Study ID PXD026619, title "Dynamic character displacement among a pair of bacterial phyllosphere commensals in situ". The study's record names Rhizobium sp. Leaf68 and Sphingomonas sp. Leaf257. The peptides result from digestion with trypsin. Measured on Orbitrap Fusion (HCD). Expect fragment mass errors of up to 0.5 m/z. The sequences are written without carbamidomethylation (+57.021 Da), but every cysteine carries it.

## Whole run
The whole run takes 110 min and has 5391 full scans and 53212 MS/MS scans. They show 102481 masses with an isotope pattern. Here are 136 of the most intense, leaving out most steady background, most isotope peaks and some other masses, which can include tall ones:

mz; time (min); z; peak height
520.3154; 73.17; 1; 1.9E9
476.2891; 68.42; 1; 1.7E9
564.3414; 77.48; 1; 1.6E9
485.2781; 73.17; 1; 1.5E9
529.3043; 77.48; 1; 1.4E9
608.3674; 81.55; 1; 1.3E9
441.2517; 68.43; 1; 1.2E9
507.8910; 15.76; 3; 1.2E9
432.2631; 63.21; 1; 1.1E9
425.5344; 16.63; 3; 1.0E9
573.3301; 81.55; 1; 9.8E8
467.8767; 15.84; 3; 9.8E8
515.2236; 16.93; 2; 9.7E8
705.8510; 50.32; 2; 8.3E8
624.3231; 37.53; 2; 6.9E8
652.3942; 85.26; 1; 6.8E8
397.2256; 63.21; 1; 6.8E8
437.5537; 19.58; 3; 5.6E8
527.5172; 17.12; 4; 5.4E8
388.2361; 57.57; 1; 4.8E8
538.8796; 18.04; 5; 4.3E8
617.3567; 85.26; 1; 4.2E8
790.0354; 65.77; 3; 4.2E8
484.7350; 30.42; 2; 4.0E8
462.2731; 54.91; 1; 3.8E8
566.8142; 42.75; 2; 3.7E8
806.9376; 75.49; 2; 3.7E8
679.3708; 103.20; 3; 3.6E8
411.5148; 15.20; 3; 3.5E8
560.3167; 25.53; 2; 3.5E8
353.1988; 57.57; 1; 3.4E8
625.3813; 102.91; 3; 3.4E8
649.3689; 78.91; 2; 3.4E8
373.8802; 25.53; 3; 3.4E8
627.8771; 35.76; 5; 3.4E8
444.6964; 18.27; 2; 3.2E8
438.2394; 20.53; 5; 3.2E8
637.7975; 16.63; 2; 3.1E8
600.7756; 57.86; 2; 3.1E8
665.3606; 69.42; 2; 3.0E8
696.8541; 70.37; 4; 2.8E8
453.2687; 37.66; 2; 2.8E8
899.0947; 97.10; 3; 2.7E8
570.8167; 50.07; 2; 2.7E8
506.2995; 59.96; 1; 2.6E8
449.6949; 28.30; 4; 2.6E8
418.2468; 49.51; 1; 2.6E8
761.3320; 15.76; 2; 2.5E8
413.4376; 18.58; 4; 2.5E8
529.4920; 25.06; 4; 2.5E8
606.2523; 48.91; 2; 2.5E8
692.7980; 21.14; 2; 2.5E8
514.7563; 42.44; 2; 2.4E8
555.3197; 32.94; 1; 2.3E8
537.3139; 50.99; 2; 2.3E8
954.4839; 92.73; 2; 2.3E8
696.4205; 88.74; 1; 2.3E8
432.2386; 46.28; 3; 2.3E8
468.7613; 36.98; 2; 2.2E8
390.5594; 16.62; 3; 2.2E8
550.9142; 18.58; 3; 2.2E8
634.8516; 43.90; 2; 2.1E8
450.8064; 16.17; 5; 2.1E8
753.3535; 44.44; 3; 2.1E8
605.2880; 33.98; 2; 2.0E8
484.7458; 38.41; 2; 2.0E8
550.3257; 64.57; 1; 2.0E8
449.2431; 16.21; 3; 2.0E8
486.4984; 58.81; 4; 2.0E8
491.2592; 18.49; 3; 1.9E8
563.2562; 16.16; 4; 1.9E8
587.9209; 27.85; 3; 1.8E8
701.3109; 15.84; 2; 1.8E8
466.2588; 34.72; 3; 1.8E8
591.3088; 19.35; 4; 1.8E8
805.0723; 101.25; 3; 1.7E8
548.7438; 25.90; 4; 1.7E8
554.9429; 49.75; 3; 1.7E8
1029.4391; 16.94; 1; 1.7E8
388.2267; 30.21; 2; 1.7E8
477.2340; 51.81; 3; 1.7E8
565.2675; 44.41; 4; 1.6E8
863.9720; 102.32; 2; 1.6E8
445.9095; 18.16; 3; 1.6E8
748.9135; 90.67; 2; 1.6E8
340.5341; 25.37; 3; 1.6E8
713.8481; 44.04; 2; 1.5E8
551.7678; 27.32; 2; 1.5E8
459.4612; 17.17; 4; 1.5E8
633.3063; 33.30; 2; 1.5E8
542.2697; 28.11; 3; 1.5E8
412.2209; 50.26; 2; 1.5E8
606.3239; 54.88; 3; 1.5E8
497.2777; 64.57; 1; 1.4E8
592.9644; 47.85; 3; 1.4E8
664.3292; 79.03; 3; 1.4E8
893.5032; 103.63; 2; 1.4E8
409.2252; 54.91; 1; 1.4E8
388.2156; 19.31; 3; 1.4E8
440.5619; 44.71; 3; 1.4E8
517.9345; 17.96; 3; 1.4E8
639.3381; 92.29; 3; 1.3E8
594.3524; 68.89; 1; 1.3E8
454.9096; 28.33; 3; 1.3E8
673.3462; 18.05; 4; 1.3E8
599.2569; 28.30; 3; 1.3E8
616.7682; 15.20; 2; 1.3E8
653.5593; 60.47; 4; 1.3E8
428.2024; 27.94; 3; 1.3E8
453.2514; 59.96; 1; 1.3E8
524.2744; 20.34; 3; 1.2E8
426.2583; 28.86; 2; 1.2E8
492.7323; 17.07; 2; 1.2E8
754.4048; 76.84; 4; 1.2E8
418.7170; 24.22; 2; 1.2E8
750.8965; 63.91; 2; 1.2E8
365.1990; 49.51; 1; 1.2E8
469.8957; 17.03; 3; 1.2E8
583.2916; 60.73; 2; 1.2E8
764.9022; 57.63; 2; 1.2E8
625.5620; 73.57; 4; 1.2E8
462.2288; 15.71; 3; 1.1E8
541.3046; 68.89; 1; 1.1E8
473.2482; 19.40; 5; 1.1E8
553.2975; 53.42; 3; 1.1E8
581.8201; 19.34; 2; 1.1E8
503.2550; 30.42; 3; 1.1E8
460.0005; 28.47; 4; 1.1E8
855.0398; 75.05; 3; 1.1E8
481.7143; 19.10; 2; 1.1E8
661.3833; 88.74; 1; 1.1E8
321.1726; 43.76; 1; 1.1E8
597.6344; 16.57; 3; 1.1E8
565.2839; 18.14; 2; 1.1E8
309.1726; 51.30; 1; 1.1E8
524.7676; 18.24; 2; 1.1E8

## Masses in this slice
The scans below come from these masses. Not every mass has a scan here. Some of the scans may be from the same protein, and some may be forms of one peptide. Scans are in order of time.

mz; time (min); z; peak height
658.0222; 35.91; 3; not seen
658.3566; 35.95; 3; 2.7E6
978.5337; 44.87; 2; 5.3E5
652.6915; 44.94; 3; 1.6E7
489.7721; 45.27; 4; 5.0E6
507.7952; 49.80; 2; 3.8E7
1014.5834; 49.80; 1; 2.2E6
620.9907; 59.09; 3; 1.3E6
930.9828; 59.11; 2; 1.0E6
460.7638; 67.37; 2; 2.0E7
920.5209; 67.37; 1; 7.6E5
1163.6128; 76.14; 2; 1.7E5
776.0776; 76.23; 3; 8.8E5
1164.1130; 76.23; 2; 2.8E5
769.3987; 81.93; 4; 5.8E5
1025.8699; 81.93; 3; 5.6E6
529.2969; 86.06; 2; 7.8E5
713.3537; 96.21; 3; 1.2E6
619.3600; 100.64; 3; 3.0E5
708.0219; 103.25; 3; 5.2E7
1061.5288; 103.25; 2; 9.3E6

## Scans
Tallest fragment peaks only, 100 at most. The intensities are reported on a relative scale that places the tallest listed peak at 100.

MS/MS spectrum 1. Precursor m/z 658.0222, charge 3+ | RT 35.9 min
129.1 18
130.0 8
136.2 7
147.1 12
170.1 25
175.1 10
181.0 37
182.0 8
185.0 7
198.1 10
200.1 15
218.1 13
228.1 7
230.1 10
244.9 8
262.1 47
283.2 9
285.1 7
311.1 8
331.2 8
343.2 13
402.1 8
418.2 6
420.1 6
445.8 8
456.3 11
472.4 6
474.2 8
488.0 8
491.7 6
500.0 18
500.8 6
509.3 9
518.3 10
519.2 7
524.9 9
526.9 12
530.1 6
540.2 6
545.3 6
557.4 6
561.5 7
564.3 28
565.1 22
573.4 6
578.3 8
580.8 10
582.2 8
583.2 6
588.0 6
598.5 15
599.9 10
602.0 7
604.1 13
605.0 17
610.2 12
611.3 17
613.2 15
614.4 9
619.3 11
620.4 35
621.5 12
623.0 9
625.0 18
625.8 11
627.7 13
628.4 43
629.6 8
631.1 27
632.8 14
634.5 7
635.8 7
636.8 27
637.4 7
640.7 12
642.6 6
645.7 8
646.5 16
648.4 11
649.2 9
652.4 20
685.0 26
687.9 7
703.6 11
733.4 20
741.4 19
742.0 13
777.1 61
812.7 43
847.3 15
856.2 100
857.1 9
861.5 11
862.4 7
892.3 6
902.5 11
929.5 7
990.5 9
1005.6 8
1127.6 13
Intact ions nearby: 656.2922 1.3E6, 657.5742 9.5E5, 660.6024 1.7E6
Peak assignments: 147.1 y1, 218.1 y2, 418.2 y4, 620.4 y6, 733.4 y7, 861.5 y8, 990.5 y9, 1127.6 y10, 564.3 y10++, 628.4 y11++, 685.0 y12++, 741.4 y13++, 777.1 y14++, 812.7 y15++, 856.2 y16++, 929.5 y17++, 262.1 b2, 420.1 b4, 491.7 b9++, 129.1 y1-H2O, 200.1 y2-H2O, 331.2 b3-H2O, 402.1 b4-H2O, 474.2 b5-NH3, 652.4 precursor-H2O+++, 621.5 y6 M+1, 862.4 y8 M+1
Leading candidate: NM(ox)SAALIKHEQITTTVAK
Confidence in the match: 99%
Source protein: Large ribosomal subunit protein bL17 (rplQ, A0ABU5LQ56, Sphingomonas sanguinis)

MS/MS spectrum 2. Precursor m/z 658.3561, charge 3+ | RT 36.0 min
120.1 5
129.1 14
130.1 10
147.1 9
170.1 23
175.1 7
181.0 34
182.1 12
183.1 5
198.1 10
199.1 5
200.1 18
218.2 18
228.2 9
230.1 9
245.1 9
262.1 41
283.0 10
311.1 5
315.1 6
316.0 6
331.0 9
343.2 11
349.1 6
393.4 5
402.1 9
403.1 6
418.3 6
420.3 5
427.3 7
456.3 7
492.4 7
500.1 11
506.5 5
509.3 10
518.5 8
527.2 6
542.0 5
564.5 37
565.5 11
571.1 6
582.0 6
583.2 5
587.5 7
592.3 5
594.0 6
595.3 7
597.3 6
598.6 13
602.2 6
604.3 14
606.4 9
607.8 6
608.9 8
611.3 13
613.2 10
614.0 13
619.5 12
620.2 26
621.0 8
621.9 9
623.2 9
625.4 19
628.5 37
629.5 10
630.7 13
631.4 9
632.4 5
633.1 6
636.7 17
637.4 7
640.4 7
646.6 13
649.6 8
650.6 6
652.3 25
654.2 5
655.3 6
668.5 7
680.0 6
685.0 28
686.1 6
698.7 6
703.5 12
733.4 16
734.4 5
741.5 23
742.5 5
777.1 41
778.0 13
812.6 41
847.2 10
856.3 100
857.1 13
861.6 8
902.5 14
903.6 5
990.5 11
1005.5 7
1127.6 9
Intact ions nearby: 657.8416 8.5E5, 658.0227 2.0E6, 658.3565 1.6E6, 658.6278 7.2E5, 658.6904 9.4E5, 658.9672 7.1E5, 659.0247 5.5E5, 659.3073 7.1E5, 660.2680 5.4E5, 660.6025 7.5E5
Peak assignments: 147.1 y1, 218.2 y2, 418.3 y4, 733.4 y7, 861.6 y8, 990.5 y9, 1127.6 y10, 564.5 y10++, 628.5 y11++, 685.0 y12++, 741.5 y13++, 777.1 y14++, 812.6 y15++, 856.3 y16++, 262.1 b2, 349.1 b3, 420.3 b4, 604.3 b6, 129.1 y1-H2O, 200.1 y2-H2O, 619.5 y11-H2O++, 847.2 y16-H2O++, 245.1 b2-NH3, 402.1 b4-H2O, 652.3 precursor-H2O+++, 734.4 y7 M+1
Leading candidate: NM(ox)SAALIKHEQITTTVAK selected as M+1
Confidence in the match: 99%
Source protein: Large ribosomal subunit protein bL17 (rplQ, A0ABU5LQ56, Sphingomonas sanguinis)

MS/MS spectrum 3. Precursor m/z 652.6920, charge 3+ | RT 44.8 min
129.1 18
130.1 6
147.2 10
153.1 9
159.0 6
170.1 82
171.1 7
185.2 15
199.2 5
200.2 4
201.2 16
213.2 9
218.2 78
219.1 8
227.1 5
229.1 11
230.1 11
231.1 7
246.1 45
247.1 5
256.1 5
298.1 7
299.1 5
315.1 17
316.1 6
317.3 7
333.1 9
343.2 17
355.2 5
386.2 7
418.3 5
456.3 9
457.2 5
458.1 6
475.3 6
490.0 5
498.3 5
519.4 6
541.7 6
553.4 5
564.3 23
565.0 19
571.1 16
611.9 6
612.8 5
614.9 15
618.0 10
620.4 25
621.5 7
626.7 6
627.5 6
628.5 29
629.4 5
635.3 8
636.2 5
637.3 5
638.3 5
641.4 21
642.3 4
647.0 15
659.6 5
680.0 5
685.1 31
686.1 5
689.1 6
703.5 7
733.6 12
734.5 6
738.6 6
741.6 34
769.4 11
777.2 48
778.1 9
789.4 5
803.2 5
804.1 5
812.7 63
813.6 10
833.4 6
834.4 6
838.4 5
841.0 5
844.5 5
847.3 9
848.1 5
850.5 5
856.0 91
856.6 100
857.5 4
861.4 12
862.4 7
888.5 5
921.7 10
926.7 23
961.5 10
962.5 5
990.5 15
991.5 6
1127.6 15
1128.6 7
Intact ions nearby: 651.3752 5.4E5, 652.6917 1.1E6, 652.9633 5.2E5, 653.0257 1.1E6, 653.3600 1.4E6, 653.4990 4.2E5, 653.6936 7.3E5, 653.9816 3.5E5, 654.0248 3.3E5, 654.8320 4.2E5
Relative to scan 1, this peptide measures about 15.99 Da lighter. Recurring here: that scan's y10, y10++, y11++, y12++, y13++, y14++, y15++ and y16++. Moved by the same mass, divided by the ion's charge: scan 1's b2 to 246.1, y17++ to 921.7.
Peak assignments: 147.2 y1, 218.2 y2, 317.3 y3, 418.3 y4, 519.4 y5, 620.4 y6, 733.6 y7, 990.5 y9, 1127.6 y10, 564.3 y10++, 628.5 y11++, 685.1 y12++, 741.6 y13++, 777.2 y14++, 812.7 y15++, 856.0 y16++, 921.7 y17++, 614.9 y17+++, 246.1 b2, 333.1 b3, 129.1 y1-H2O, 201.2 y2-NH3, 844.5 y8-NH3, 229.1 b2-NH3, 315.1 b3-H2O, 571.1 y16+++ or b6-NH3, 647.0 precursor-H2O+++, 621.5 y6 M+1, 734.5 y7 M+1, 991.5 y9 M+1, 1128.6 y10 M+1
Leading candidate: NMSAALIKHEQITTTVAK
Confidence in the match: 99%
Source protein: Large ribosomal subunit protein bL17 (rplQ, A0ABU5LQ56, Sphingomonas sanguinis)

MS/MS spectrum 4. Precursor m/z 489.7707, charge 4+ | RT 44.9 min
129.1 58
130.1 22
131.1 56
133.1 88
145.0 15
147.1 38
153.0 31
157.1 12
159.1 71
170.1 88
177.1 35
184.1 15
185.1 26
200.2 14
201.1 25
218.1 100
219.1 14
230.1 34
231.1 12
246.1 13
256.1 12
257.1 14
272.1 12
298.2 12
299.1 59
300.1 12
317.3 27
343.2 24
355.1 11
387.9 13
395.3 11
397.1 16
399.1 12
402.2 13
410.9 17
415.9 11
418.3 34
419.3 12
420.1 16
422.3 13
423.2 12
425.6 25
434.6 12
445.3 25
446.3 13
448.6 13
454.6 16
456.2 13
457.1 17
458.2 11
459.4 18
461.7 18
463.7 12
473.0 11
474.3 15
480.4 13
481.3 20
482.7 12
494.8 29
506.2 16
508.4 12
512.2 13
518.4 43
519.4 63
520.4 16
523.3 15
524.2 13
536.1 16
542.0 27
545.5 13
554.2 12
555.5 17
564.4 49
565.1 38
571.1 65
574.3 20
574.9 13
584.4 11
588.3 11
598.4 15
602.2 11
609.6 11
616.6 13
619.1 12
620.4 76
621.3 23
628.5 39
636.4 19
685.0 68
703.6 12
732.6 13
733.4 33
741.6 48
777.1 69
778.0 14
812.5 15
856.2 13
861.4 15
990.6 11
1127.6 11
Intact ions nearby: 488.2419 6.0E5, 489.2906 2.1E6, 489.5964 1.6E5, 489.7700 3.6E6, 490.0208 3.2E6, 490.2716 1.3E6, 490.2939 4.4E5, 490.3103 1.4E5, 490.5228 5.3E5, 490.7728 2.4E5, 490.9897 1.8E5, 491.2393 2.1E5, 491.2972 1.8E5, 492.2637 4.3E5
Same neutral mass as scan 3, at another charge and at about the same time. Shared peaks include scan 3's y9, y10, y10++, y11++, y12++, y13++, y14++ and y16++.
Peak assignments: 147.1 y1, 218.1 y2, 317.3 y3, 418.3 y4, 519.4 y5, 620.4 y6, 733.4 y7, 861.4 y8, 990.6 y9, 1127.6 y10, 564.4 y10++, 628.5 y11++, 685.0 y12++, 741.6 y13++, 777.1 y14++, 518.4 y14+++, 856.2 y16++, 571.1 y16+++, 246.1 b2, 588.3 b6, 129.1 y1-H2O, 200.2 y2-H2O, 812.5 y15++ or b8-NH3, 419.3 y4 M+1, 520.4 y5 M+1, 621.3 y6 M+1
Leading candidate: NMSAALIKHEQITTTVAK
Confidence in the match: 99%
Source protein: Large ribosomal subunit protein bL17 (rplQ, A0ABU5LQ56, Sphingomonas sanguinis)

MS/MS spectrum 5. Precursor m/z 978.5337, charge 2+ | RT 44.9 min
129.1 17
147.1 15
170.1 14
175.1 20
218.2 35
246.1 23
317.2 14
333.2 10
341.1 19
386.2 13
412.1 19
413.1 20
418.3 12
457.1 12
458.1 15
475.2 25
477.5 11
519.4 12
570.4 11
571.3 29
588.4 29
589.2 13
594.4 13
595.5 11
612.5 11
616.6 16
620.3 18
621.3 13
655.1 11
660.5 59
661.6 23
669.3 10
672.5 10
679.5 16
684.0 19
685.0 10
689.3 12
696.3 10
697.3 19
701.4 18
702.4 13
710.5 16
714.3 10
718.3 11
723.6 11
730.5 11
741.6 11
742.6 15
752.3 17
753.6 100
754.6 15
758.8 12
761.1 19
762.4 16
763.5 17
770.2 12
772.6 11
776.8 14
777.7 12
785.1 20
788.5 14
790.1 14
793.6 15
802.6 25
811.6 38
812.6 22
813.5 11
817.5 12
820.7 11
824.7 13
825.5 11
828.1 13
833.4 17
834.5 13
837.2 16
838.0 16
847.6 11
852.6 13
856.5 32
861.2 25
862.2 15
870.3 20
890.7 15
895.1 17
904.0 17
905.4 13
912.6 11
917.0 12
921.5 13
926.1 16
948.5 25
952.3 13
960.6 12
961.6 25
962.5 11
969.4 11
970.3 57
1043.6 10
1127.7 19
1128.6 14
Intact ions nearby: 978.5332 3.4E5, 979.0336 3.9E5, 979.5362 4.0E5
Same neutral mass as scan 4, in a different charge state and at about the same time. The peaks in common include that scan's b6, y1, y3, y4, y5, y10, y13++ and y16++.
Peak assignments: 147.1 y1, 317.2 y3, 418.3 y4, 519.4 y5, 1127.7 y10, 741.6 y13++, 856.5 y16++, 246.1 b2, 333.2 b3, 475.2 b5, 588.4 b6, 701.4 b7, 386.2 b4-H2O, 458.1 b5-NH3, 570.4 b6-H2O, 571.3 b6-NH3, 811.6 b8-H2O, 218.2 y2 or a2, 589.2 b6 M+1, 812.6 b8-H2O M+1, 1128.6 y10 M+1
Leading candidate: NMSAALIKHEQITTTVAK
Confidence in the match: 99%
Source protein: Large ribosomal subunit protein bL17 (rplQ, A0ABU5LQ56, Sphingomonas sanguinis)

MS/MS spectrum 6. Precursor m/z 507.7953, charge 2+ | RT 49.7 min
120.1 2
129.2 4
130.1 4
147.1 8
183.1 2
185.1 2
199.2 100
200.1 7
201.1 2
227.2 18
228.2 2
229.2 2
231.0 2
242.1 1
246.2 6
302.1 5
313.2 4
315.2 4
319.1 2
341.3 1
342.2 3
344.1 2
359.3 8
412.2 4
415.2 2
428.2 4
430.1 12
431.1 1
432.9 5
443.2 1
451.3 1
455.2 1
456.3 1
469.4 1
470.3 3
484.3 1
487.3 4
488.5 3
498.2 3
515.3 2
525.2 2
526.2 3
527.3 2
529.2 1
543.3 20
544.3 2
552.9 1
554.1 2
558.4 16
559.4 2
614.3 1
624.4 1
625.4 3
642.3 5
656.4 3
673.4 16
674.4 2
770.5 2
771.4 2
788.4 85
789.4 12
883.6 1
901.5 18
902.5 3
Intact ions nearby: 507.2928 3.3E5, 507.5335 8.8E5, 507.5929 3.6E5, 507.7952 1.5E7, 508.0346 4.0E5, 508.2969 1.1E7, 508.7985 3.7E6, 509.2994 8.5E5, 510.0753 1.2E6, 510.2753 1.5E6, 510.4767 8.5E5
Peak assignments: 147.1 y1, 246.2 y2, 359.3 y3, 487.3 y4, 558.4 y5, 673.4 y6, 788.4 y7, 901.5 y8, 227.2 b2, 129.2 y1-H2O, 130.1 y1-NH3, 470.3 y4-NH3, 770.5 y7-H2O, 199.2 a2, 559.4 y5 M+1, 674.4 y6 M+1, 789.4 y7 M+1, 902.5 y8 M+1
Leading candidate: LLDDAQLVK
Confidence in the match: 99%
Source protein: Large ribosomal subunit protein bL17 (rplQ, A0ABU5LQ56, Sphingomonas sanguinis)

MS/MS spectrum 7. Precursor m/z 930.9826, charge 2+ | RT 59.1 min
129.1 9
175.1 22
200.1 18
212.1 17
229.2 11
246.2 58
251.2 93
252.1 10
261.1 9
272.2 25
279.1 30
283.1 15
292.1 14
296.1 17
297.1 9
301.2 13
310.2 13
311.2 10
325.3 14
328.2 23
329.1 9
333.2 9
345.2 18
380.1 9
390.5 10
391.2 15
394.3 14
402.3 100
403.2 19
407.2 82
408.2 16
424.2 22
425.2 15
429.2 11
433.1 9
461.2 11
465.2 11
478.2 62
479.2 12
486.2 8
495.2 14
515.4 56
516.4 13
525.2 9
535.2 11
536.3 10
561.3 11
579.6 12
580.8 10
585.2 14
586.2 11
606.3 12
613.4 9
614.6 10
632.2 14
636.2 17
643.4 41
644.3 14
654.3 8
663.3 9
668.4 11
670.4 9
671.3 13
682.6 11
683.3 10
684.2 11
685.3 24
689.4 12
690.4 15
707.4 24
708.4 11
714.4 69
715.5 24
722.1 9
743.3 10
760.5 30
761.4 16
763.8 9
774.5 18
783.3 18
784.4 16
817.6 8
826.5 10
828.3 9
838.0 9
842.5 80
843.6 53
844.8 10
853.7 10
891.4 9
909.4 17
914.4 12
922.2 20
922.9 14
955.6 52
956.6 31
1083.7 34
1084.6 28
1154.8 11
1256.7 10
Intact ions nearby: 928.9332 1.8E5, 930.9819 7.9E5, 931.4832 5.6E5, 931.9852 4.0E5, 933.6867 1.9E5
Peak assignments: 175.1 y1, 246.2 y2, 345.2 y3, 402.3 y4, 515.4 y5, 643.4 y6, 714.4 y7, 842.5 y8, 955.6 y9, 1083.7 y10, 1154.8 y11, 279.1 b2, 407.2 b3, 478.2 b4, 606.3 b5, 707.4 b6, 229.2 y2-NH3, 328.2 y3-NH3, 261.1 b2-H2O, 461.2 b4-NH3, 251.2 a2, 922.2 precursor-H2O++, 403.2 y4 M+1, 408.2 b3 M+1, 479.2 b4 M+1, 516.4 y5 M+1, 644.3 y6 M+1, 708.4 b6 M+1, 715.5 y7 M+1, 843.6 y8 M+1, 956.6 y9 M+1, 1084.6 y10 M+1
Leading candidate: DYQAQTAQIQAQIGVAR
Confidence in the match: 99%
Source protein: HlyD family secretion protein (N4G62_05415, A0ABU5LNE6, Sphingomonas sanguinis)

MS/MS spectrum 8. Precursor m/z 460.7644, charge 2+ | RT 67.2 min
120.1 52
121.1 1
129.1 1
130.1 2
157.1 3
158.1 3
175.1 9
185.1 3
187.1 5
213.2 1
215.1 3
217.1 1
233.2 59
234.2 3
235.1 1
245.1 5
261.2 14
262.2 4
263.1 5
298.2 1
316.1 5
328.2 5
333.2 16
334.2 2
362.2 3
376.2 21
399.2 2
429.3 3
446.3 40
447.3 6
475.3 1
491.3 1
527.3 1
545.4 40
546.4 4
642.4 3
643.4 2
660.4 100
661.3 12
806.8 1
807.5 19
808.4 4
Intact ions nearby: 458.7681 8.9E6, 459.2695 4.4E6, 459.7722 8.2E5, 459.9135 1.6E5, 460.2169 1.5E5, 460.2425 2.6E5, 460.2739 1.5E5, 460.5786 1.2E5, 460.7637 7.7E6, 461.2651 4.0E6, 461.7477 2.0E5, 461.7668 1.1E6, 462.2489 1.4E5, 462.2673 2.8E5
Peak assignments: 175.1 y1, 262.2 y2, 333.2 y3, 446.3 y4, 545.4 y5, 660.4 y6, 807.5 y7, 261.2 b2, 376.2 b3, 475.3 b4, 157.1 y1-H2O, 158.1 y1-NH3, 245.1 y2-NH3, 316.1 y3-NH3, 429.3 y4-NH3, 527.3 y5-H2O, 642.4 y6-H2O, 233.2 a2, 120.1 imm. F, 546.4 y5 M+1, 661.3 y6 M+1, 808.4 y7 M+1
Leading candidate: LFDVLASR
Confidence in the match: 99%
Source protein: Large ribosomal subunit protein bL17 (rplQ, A0ABU5LQ56, Sphingomonas sanguinis)

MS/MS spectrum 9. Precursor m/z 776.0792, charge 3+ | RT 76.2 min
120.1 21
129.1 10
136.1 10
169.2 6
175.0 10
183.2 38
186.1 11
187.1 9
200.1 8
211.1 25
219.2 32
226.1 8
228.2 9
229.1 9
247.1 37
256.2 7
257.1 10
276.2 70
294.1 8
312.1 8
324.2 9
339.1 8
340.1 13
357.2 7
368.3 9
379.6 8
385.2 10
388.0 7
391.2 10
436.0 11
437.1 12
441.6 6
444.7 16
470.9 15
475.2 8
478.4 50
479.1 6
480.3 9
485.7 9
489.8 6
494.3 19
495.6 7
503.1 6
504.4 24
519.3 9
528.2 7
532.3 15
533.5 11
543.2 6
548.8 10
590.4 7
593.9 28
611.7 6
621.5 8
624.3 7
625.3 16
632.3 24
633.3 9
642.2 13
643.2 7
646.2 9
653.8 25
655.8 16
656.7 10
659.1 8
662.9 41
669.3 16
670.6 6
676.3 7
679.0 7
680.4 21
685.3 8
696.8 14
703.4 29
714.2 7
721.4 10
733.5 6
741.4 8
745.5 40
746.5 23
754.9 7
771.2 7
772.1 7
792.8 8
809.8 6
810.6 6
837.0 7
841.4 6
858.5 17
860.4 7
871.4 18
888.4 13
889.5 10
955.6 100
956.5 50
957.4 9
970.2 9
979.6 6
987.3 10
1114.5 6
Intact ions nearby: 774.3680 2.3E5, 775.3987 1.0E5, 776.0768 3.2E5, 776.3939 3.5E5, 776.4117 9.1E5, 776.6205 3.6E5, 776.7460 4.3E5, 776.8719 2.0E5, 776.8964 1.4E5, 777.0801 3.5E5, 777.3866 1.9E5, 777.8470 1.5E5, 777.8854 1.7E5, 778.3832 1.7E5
Peak assignments: 175.0 y1, 276.2 y2, 391.2 y3, 504.4 y4, 632.3 y5, 745.5 y6, 858.5 y7, 955.6 y8, 478.4 y8++, 247.1 b2, 532.3 b5, 888.4 b8, 593.9 b11++, 871.4 b8-NH3, 219.2 a2, 120.1 imm. F, 633.3 y5 M+1, 746.5 y6 M+1, 956.5 y8 M+1
Leading candidate: VFVGENQNVQAGQPLLQIDTR
Confidence in the match: 99%
Source protein: HlyD family secretion protein (N4G62_05415, A0ABU5LNE6, Sphingomonas sanguinis)

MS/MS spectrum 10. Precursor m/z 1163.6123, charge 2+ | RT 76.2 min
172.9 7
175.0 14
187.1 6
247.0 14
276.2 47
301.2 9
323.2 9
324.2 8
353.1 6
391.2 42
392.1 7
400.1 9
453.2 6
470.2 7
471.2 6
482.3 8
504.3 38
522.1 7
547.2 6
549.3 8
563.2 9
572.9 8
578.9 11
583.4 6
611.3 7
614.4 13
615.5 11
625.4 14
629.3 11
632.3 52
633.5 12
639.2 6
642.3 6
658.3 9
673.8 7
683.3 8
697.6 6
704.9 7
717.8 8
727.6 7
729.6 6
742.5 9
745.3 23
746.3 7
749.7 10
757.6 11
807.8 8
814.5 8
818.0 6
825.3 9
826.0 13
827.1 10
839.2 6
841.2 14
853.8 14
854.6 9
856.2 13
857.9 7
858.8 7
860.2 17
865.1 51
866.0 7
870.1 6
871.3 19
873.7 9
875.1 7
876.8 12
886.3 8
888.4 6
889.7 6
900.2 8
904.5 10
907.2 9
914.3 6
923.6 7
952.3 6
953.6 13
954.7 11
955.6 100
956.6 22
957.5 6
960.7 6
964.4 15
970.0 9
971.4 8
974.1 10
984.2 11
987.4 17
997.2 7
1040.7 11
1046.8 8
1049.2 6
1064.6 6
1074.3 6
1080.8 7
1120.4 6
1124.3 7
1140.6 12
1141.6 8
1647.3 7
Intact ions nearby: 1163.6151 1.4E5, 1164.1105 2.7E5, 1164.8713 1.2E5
Same neutral mass as scan 9, in a different charge state and at about the same time. The peaks in common include that scan's b8, y1, y2, y3, y4, y5, y6 and y8.
Peak assignments: 175.0 y1, 276.2 y2, 391.2 y3, 504.3 y4, 632.3 y5, 745.3 y6, 955.6 y8, 1140.6 y10, 1040.7 y19++, 247.0 b2, 888.4 b8, 987.4 b9, 953.6 y17-H2O++, 629.3 b6-NH3, 871.3 b8-NH3, 392.1 y3 M+1, 956.6 y8 M+1, 1141.6 y10 M+1
Leading candidate: VFVGENQNVQAGQPLLQIDTR
Confidence in the match: 99%
Source protein: HlyD family secretion protein (N4G62_05415, A0ABU5LNE6, Sphingomonas sanguinis)

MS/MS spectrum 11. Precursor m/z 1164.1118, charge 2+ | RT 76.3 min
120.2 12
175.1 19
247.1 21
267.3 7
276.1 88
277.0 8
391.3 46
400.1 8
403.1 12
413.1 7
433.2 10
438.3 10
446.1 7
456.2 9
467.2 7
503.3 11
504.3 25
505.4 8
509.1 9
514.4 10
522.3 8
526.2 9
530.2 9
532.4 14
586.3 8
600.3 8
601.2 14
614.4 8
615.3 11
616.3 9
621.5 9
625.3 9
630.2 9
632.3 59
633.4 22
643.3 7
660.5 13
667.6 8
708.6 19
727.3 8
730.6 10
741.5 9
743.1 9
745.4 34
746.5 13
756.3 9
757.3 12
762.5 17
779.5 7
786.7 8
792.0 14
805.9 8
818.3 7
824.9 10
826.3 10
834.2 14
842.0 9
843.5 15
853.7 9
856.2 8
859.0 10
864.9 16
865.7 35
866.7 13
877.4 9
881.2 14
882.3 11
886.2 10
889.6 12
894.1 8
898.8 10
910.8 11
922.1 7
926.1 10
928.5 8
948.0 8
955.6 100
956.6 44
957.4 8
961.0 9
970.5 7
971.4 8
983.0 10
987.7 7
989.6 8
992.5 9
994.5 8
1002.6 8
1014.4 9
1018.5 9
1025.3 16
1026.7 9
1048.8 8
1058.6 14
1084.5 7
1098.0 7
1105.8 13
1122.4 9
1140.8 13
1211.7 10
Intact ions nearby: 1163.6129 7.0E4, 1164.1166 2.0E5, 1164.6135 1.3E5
Peak assignments: 175.1 y1, 276.1 y2, 391.3 y3, 504.3 y4, 632.3 y5, 745.4 y6, 955.6 y8, 1140.8 y10, 1211.7 y11, 247.1 b2, 403.1 b4, 987.7 b9, 615.3 y5-NH3, 756.3 b7-H2O, 757.3 b7-NH3, 970.5 b9-NH3, 120.2 imm. F, 505.4 y4 M+1, 633.4 y5 M+1, 746.5 y6 M+1, 956.6 y8 M+1
Leading candidate: VFVGENQNVQAGQPLLQIDTR selected as M+1
Confidence in the match: 90%
Source protein: HlyD family secretion protein (N4G62_05415, A0ABU5LNE6, Sphingomonas sanguinis)

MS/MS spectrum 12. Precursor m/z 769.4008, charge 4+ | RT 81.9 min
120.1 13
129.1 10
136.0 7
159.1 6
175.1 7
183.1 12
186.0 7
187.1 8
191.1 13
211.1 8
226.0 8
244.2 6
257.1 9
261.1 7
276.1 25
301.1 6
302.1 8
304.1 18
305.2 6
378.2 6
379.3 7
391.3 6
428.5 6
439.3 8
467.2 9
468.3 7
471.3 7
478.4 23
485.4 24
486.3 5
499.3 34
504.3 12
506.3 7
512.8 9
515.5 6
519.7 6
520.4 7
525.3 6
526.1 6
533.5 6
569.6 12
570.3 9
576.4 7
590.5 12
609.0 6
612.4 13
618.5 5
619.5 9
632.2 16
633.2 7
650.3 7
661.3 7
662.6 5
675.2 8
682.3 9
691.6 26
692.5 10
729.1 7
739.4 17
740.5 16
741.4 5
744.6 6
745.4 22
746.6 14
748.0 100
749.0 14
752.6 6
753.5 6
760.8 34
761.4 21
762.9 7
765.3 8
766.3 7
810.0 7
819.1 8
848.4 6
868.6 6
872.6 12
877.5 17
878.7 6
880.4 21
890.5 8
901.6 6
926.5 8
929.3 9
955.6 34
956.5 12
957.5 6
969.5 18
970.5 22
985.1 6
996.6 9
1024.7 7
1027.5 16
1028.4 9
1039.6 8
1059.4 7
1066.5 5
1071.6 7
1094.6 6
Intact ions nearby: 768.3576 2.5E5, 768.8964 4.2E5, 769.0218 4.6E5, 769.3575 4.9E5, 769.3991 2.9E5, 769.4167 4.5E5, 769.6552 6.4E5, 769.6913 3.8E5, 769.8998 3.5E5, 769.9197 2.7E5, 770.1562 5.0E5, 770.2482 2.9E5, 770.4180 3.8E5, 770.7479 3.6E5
Relative to scan 9, the neutral mass is about 748.36 Da heavier. Shared peaks include that scan's y1, y2, y3, y4, y5, y6 and y8.
Peak assignments: 175.1 y1, 276.1 y2, 391.3 y3, 504.3 y4, 632.2 y5, 745.4 y6, 955.6 y8, 187.1 b2, 244.2 b3, 506.3 b5, 848.4 b8, 1094.6 b10, 868.6 b16++, 996.6 b19++, 159.1 a2, 478.4 y8++ or a5, 120.1 imm. F, 136.0 imm. Y, 633.2 y5 M+1, 746.6 y6 M+1, 956.5 y8 M+1
Leading candidate: VSGYVDKVFVGENQNVQAGQPLLQIDTR
Confidence in the match: 99%
Source protein: HlyD family secretion protein (N4G62_05415, A0ABU5LNE6, Sphingomonas sanguinis)

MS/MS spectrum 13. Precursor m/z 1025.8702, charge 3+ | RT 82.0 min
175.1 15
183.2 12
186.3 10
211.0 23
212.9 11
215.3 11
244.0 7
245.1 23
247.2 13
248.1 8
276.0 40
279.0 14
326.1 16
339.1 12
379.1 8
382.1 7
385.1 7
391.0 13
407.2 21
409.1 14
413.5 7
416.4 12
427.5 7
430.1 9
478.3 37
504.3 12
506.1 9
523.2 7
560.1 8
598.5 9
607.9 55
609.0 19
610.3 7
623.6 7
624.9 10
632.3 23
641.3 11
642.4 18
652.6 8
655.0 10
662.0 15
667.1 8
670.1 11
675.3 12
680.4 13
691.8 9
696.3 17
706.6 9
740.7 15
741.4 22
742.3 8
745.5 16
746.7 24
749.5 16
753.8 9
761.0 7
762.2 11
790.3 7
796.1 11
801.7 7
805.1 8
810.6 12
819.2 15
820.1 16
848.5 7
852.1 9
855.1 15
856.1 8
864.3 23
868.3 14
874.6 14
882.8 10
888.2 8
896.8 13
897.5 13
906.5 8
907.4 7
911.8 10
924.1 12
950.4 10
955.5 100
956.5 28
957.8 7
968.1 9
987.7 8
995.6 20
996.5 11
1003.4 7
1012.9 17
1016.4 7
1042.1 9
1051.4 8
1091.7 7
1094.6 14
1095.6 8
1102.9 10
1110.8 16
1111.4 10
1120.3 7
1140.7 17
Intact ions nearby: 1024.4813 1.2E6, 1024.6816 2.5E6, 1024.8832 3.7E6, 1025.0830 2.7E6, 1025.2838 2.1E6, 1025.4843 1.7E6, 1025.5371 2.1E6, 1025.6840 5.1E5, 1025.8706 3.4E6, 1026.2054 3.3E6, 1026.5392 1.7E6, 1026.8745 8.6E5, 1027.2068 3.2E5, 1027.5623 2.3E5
Peak assignments: 175.1 y1, 276.0 y2, 391.0 y3, 504.3 y4, 632.3 y5, 745.5 y6, 955.5 y8, 1140.7 y10, 244.0 b3, 407.2 b4, 506.1 b5, 749.5 b7, 848.5 b8, 995.6 b9, 1094.6 b10, 762.2 b14++, 968.1 b18++, 379.1 a4, 478.3 y8++ or a5, 819.2 b15++ or y22+++, 956.5 y8 M+1, 1095.6 b10 M+1
Leading candidate: VSGYVDKVFVGENQNVQAGQPLLQIDTR selected as M+1
Confidence in the match: 99%
Source protein: HlyD family secretion protein (N4G62_05415, A0ABU5LNE6, Sphingomonas sanguinis)

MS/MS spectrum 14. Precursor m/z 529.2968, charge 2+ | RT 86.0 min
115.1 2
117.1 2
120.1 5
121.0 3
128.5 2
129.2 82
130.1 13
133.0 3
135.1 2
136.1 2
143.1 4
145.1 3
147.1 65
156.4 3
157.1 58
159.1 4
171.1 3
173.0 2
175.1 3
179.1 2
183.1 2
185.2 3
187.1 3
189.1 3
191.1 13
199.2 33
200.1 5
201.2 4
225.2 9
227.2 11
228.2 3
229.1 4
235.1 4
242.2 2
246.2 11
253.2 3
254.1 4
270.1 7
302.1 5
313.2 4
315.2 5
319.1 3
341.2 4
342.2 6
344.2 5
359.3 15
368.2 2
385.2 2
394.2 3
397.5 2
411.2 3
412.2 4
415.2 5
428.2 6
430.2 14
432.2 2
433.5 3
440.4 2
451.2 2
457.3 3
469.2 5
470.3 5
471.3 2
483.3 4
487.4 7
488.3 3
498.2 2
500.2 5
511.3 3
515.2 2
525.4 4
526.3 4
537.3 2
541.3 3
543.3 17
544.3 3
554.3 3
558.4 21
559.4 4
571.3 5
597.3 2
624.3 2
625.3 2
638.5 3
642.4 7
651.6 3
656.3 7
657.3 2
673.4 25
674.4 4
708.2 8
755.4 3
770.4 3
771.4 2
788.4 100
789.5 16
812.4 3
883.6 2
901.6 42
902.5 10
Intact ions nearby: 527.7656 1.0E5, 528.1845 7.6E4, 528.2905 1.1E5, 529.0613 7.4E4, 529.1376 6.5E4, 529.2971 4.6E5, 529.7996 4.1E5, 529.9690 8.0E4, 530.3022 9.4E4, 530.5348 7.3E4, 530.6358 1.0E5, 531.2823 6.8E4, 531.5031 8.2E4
Against scan 6, the neutral mass is about 43.00 Da heavier. Shared peaks include scan 6's y1, y2, y3, y4, y5, y6, y7 and y8. Moved by the same mass: scan 6's b2 to 270.1.
Peak assignments: 147.1 y1, 246.2 y2, 359.3 y3, 487.4 y4, 558.4 y5, 673.4 y6, 788.4 y7, 901.6 y8, 157.1 b1, 270.1 b2, 385.2 b3, 500.2 b4, 571.3 b5, 812.4 b7, 341.2 y3-H2O, 470.3 y4-NH3, 541.3 y5-NH3, 656.3 y6-NH3, 770.4 y7-H2O, 129.2 a1, 242.2 a2, 543.3 a5, 471.3 y4-NH3 M+1, 488.3 y4 M+1, 559.4 y5 M+1, 657.3 y6-NH3 M+1, 674.4 y6 M+1, 789.5 y7 M+1, 902.5 y8 M+1
Leading candidate: (carb)-LLDDAQLVK
Confidence in the match: 85%
Source protein: Large ribosomal subunit protein bL17 (rplQ, A0ABU5LQ56, Sphingomonas sanguinis)

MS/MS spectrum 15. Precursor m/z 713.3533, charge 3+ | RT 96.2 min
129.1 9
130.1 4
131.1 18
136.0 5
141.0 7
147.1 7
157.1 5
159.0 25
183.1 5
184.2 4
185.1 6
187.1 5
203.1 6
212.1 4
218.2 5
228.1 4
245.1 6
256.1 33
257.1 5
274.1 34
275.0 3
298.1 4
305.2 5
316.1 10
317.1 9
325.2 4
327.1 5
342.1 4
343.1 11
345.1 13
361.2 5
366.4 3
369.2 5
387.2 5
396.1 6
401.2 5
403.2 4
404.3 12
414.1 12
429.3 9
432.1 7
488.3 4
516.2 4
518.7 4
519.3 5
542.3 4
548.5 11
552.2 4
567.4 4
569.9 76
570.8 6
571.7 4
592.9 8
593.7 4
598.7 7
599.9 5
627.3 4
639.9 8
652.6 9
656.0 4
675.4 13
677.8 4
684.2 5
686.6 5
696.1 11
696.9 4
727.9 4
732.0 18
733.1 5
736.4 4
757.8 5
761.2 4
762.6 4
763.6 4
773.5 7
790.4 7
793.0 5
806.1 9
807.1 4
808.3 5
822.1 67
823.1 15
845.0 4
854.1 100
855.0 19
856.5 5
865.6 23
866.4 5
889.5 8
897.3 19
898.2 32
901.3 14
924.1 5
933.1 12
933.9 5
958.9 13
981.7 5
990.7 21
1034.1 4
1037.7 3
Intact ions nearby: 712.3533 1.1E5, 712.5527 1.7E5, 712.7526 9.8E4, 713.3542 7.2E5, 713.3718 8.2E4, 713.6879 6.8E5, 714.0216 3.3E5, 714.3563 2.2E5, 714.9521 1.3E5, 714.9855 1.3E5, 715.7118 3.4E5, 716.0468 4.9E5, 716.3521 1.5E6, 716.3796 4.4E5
Peak assignments: 147.1 y1, 218.2 y2, 305.2 y3, 404.3 y4, 519.3 y5, 675.4 y6, 790.4 y7, 889.5 y8, 639.9 y11++, 732.0 y13++, 854.1 y15++, 569.9 y15+++, 897.3 y16++, 933.1 y17++, 990.7 y18++, 1034.1 y19++, 159.0 b2, 274.1 b3, 345.1 b4, 432.1 b5, 129.1 y1-H2O, 256.1 b3-H2O, 327.1 b4-H2O, 414.1 b5-H2O, 131.1 a2
Leading candidate: ASDASPM(ox)AIIEFVDRDVSAK
Confidence in the match: 99%
Source protein: Large ribosomal subunit protein bL17 (rplQ, A0ABU5LQ56, Sphingomonas sanguinis)

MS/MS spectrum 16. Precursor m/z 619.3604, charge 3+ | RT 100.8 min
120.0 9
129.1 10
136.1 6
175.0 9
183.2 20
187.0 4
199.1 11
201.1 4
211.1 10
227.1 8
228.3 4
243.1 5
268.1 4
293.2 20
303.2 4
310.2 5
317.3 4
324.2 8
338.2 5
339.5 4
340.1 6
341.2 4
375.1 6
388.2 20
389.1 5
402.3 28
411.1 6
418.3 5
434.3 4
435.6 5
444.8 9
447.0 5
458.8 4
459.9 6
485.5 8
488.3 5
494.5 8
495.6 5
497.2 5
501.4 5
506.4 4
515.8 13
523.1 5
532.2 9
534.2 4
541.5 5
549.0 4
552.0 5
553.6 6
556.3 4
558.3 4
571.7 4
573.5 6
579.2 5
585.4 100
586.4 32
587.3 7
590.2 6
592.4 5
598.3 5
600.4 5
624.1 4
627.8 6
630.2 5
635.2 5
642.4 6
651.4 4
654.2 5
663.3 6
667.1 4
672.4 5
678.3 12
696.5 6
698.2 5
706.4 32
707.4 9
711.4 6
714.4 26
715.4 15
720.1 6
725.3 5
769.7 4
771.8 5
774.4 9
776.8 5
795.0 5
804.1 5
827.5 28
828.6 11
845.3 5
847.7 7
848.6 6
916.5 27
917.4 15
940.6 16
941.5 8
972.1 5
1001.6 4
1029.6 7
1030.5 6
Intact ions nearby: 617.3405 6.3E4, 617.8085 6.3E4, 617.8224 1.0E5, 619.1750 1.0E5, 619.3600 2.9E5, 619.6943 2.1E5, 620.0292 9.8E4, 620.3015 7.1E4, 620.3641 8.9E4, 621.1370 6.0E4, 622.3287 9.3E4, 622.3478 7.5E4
Peak assignments: 175.0 y1, 488.3 y4, 585.4 y5, 293.2 y5++, 714.4 y6, 827.5 y7, 940.6 y8, 711.4 y13++, 201.1 b2, 338.2 b3, 706.4 b7, 402.3 b8++, 916.5 b9, 458.8 b9++, 1029.6 b10, 183.2 b2-H2O, 678.3 a7, 586.4 y5 M+1, 707.4 b7 M+1, 715.4 y6 M+1, 917.4 b9 M+1, 941.5 y8 M+1
Leading candidate: AEHPTGIPILLEPLVTR
Confidence in the match: 99%
Source protein: MBL fold metallo-hydrolase (HKX05_18770, A0A7Y7UR39, Sphingomonas sanguinis)

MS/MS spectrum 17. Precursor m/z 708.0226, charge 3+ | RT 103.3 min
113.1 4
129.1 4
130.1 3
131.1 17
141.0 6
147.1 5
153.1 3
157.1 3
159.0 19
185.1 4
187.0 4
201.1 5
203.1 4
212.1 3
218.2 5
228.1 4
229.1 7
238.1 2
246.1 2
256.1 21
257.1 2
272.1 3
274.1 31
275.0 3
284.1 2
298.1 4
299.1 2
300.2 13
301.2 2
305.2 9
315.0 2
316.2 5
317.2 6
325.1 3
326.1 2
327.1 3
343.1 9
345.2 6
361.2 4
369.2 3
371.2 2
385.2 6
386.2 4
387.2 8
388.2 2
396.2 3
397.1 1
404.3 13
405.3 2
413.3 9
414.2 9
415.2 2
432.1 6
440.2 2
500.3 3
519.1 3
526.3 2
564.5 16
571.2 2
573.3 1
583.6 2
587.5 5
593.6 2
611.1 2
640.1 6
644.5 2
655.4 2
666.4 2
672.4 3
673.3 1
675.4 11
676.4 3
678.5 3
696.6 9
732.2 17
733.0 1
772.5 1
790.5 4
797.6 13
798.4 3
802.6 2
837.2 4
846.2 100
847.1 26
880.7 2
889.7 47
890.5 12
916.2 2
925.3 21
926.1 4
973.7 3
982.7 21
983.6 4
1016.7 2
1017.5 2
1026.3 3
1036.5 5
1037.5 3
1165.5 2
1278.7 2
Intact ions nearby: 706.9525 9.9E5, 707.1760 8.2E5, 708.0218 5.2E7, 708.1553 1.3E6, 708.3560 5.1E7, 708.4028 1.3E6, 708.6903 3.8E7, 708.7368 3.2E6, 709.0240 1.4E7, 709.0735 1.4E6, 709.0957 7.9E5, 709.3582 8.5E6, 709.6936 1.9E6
Relative to scan 15, this peptide measures about 15.99 Da lighter. Shared peaks include scan 15's y1, y2, y3, y4, y6, y7, y11++ and y13++. Moved by the same mass, divided by the ion's charge: that scan's y15++ to 846.2, y15+++ to 564.5, y16++ to 889.7, y17++ to 925.3, y18++ to 982.7.
Peak assignments: 147.1 y1, 218.2 y2, 305.2 y3, 153.1 y3++, 404.3 y4, 675.4 y6, 790.5 y7, 1036.5 y9, 1165.5 y10, 1278.7 y11, 640.1 y11++, 696.6 y12++, 732.2 y13++, 797.6 y14++, 846.2 y15++, 564.5 y15+++, 889.7 y16++, 925.3 y17++, 982.7 y18++, 159.0 b2, 274.1 b3, 345.2 b4, 432.1 b5, 129.1 y1-H2O, 201.1 y2-NH3, 387.2 y4-NH3, 141.0 b2-H2O, 256.1 b3-H2O, 327.1 b4-H2O, 131.1 a2, 317.2 a4, 388.2 y4-NH3 M+1, 405.3 y4 M+1, 676.4 y6 M+1, 1037.5 y9 M+1
Leading candidate: ASDASPMAIIEFVDRDVSAK
Confidence in the match: 99%
Source protein: Large ribosomal subunit protein bL17 (rplQ, A0ABU5LQ56, Sphingomonas sanguinis)

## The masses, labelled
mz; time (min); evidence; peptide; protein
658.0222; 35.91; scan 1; NM(ox)SAALIKHEQITTTVAK; rplQ
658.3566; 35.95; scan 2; NM(ox)SAALIKHEQITTTVAK selected as M+1; rplQ
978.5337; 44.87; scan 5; NMSAALIKHEQITTTVAK; rplQ
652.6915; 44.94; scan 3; NMSAALIKHEQITTTVAK; rplQ
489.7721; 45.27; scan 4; NMSAALIKHEQITTTVAK; rplQ
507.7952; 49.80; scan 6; LLDDAQLVK; rplQ
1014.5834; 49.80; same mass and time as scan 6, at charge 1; LLDDAQLVK; rplQ
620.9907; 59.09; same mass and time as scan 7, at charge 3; DYQAQTAQIQAQIGVAR; HlyD family secretion protein (A0ABU5LNE6)
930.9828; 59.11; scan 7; DYQAQTAQIQAQIGVAR; HlyD family secretion protein (A0ABU5LNE6)
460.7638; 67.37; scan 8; LFDVLASR; rplQ
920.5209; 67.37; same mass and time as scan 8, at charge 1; LFDVLASR; rplQ
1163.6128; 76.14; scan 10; VFVGENQNVQAGQPLLQIDTR; HlyD family secretion protein (A0ABU5LNE6)
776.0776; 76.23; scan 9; VFVGENQNVQAGQPLLQIDTR; HlyD family secretion protein (A0ABU5LNE6)
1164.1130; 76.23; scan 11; VFVGENQNVQAGQPLLQIDTR selected as M+1; HlyD family secretion protein (A0ABU5LNE6)
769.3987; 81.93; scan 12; VSGYVDKVFVGENQNVQAGQPLLQIDTR; HlyD family secretion protein (A0ABU5LNE6)
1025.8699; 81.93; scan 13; VSGYVDKVFVGENQNVQAGQPLLQIDTR selected as M+1; HlyD family secretion protein (A0ABU5LNE6)
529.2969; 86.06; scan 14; (carb)-LLDDAQLVK; rplQ
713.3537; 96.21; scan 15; ASDASPM(ox)AIIEFVDRDVSAK; rplQ
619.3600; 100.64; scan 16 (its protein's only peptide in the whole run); AEHPTGIPILLEPLVTR; MBL fold metallo-hydrolase (A0A7Y7UR39) (rests on one peptide)
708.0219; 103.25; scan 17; ASDASPMAIIEFVDRDVSAK; rplQ
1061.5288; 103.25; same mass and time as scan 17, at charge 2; ASDASPMAIIEFVDRDVSAK; rplQ

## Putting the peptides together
- Scans 1, 2, 3, 4, 5, 6, 8, 14, 15 and 17: 4 peptides of Large ribosomal subunit protein bL17 (rplQ, A0ABU5LQ56, Sphingomonas sanguinis). These scans cover residues 23-40, 70-86 and 104-123 of its 140 residues.
- Scans 7, 9, 10, 11, 12 and 13: 3 peptides of HlyD family secretion protein (N4G62_05415, A0ABU5LNE6, Sphingomonas sanguinis). These scans cover residues 83-127 of its 398 residues.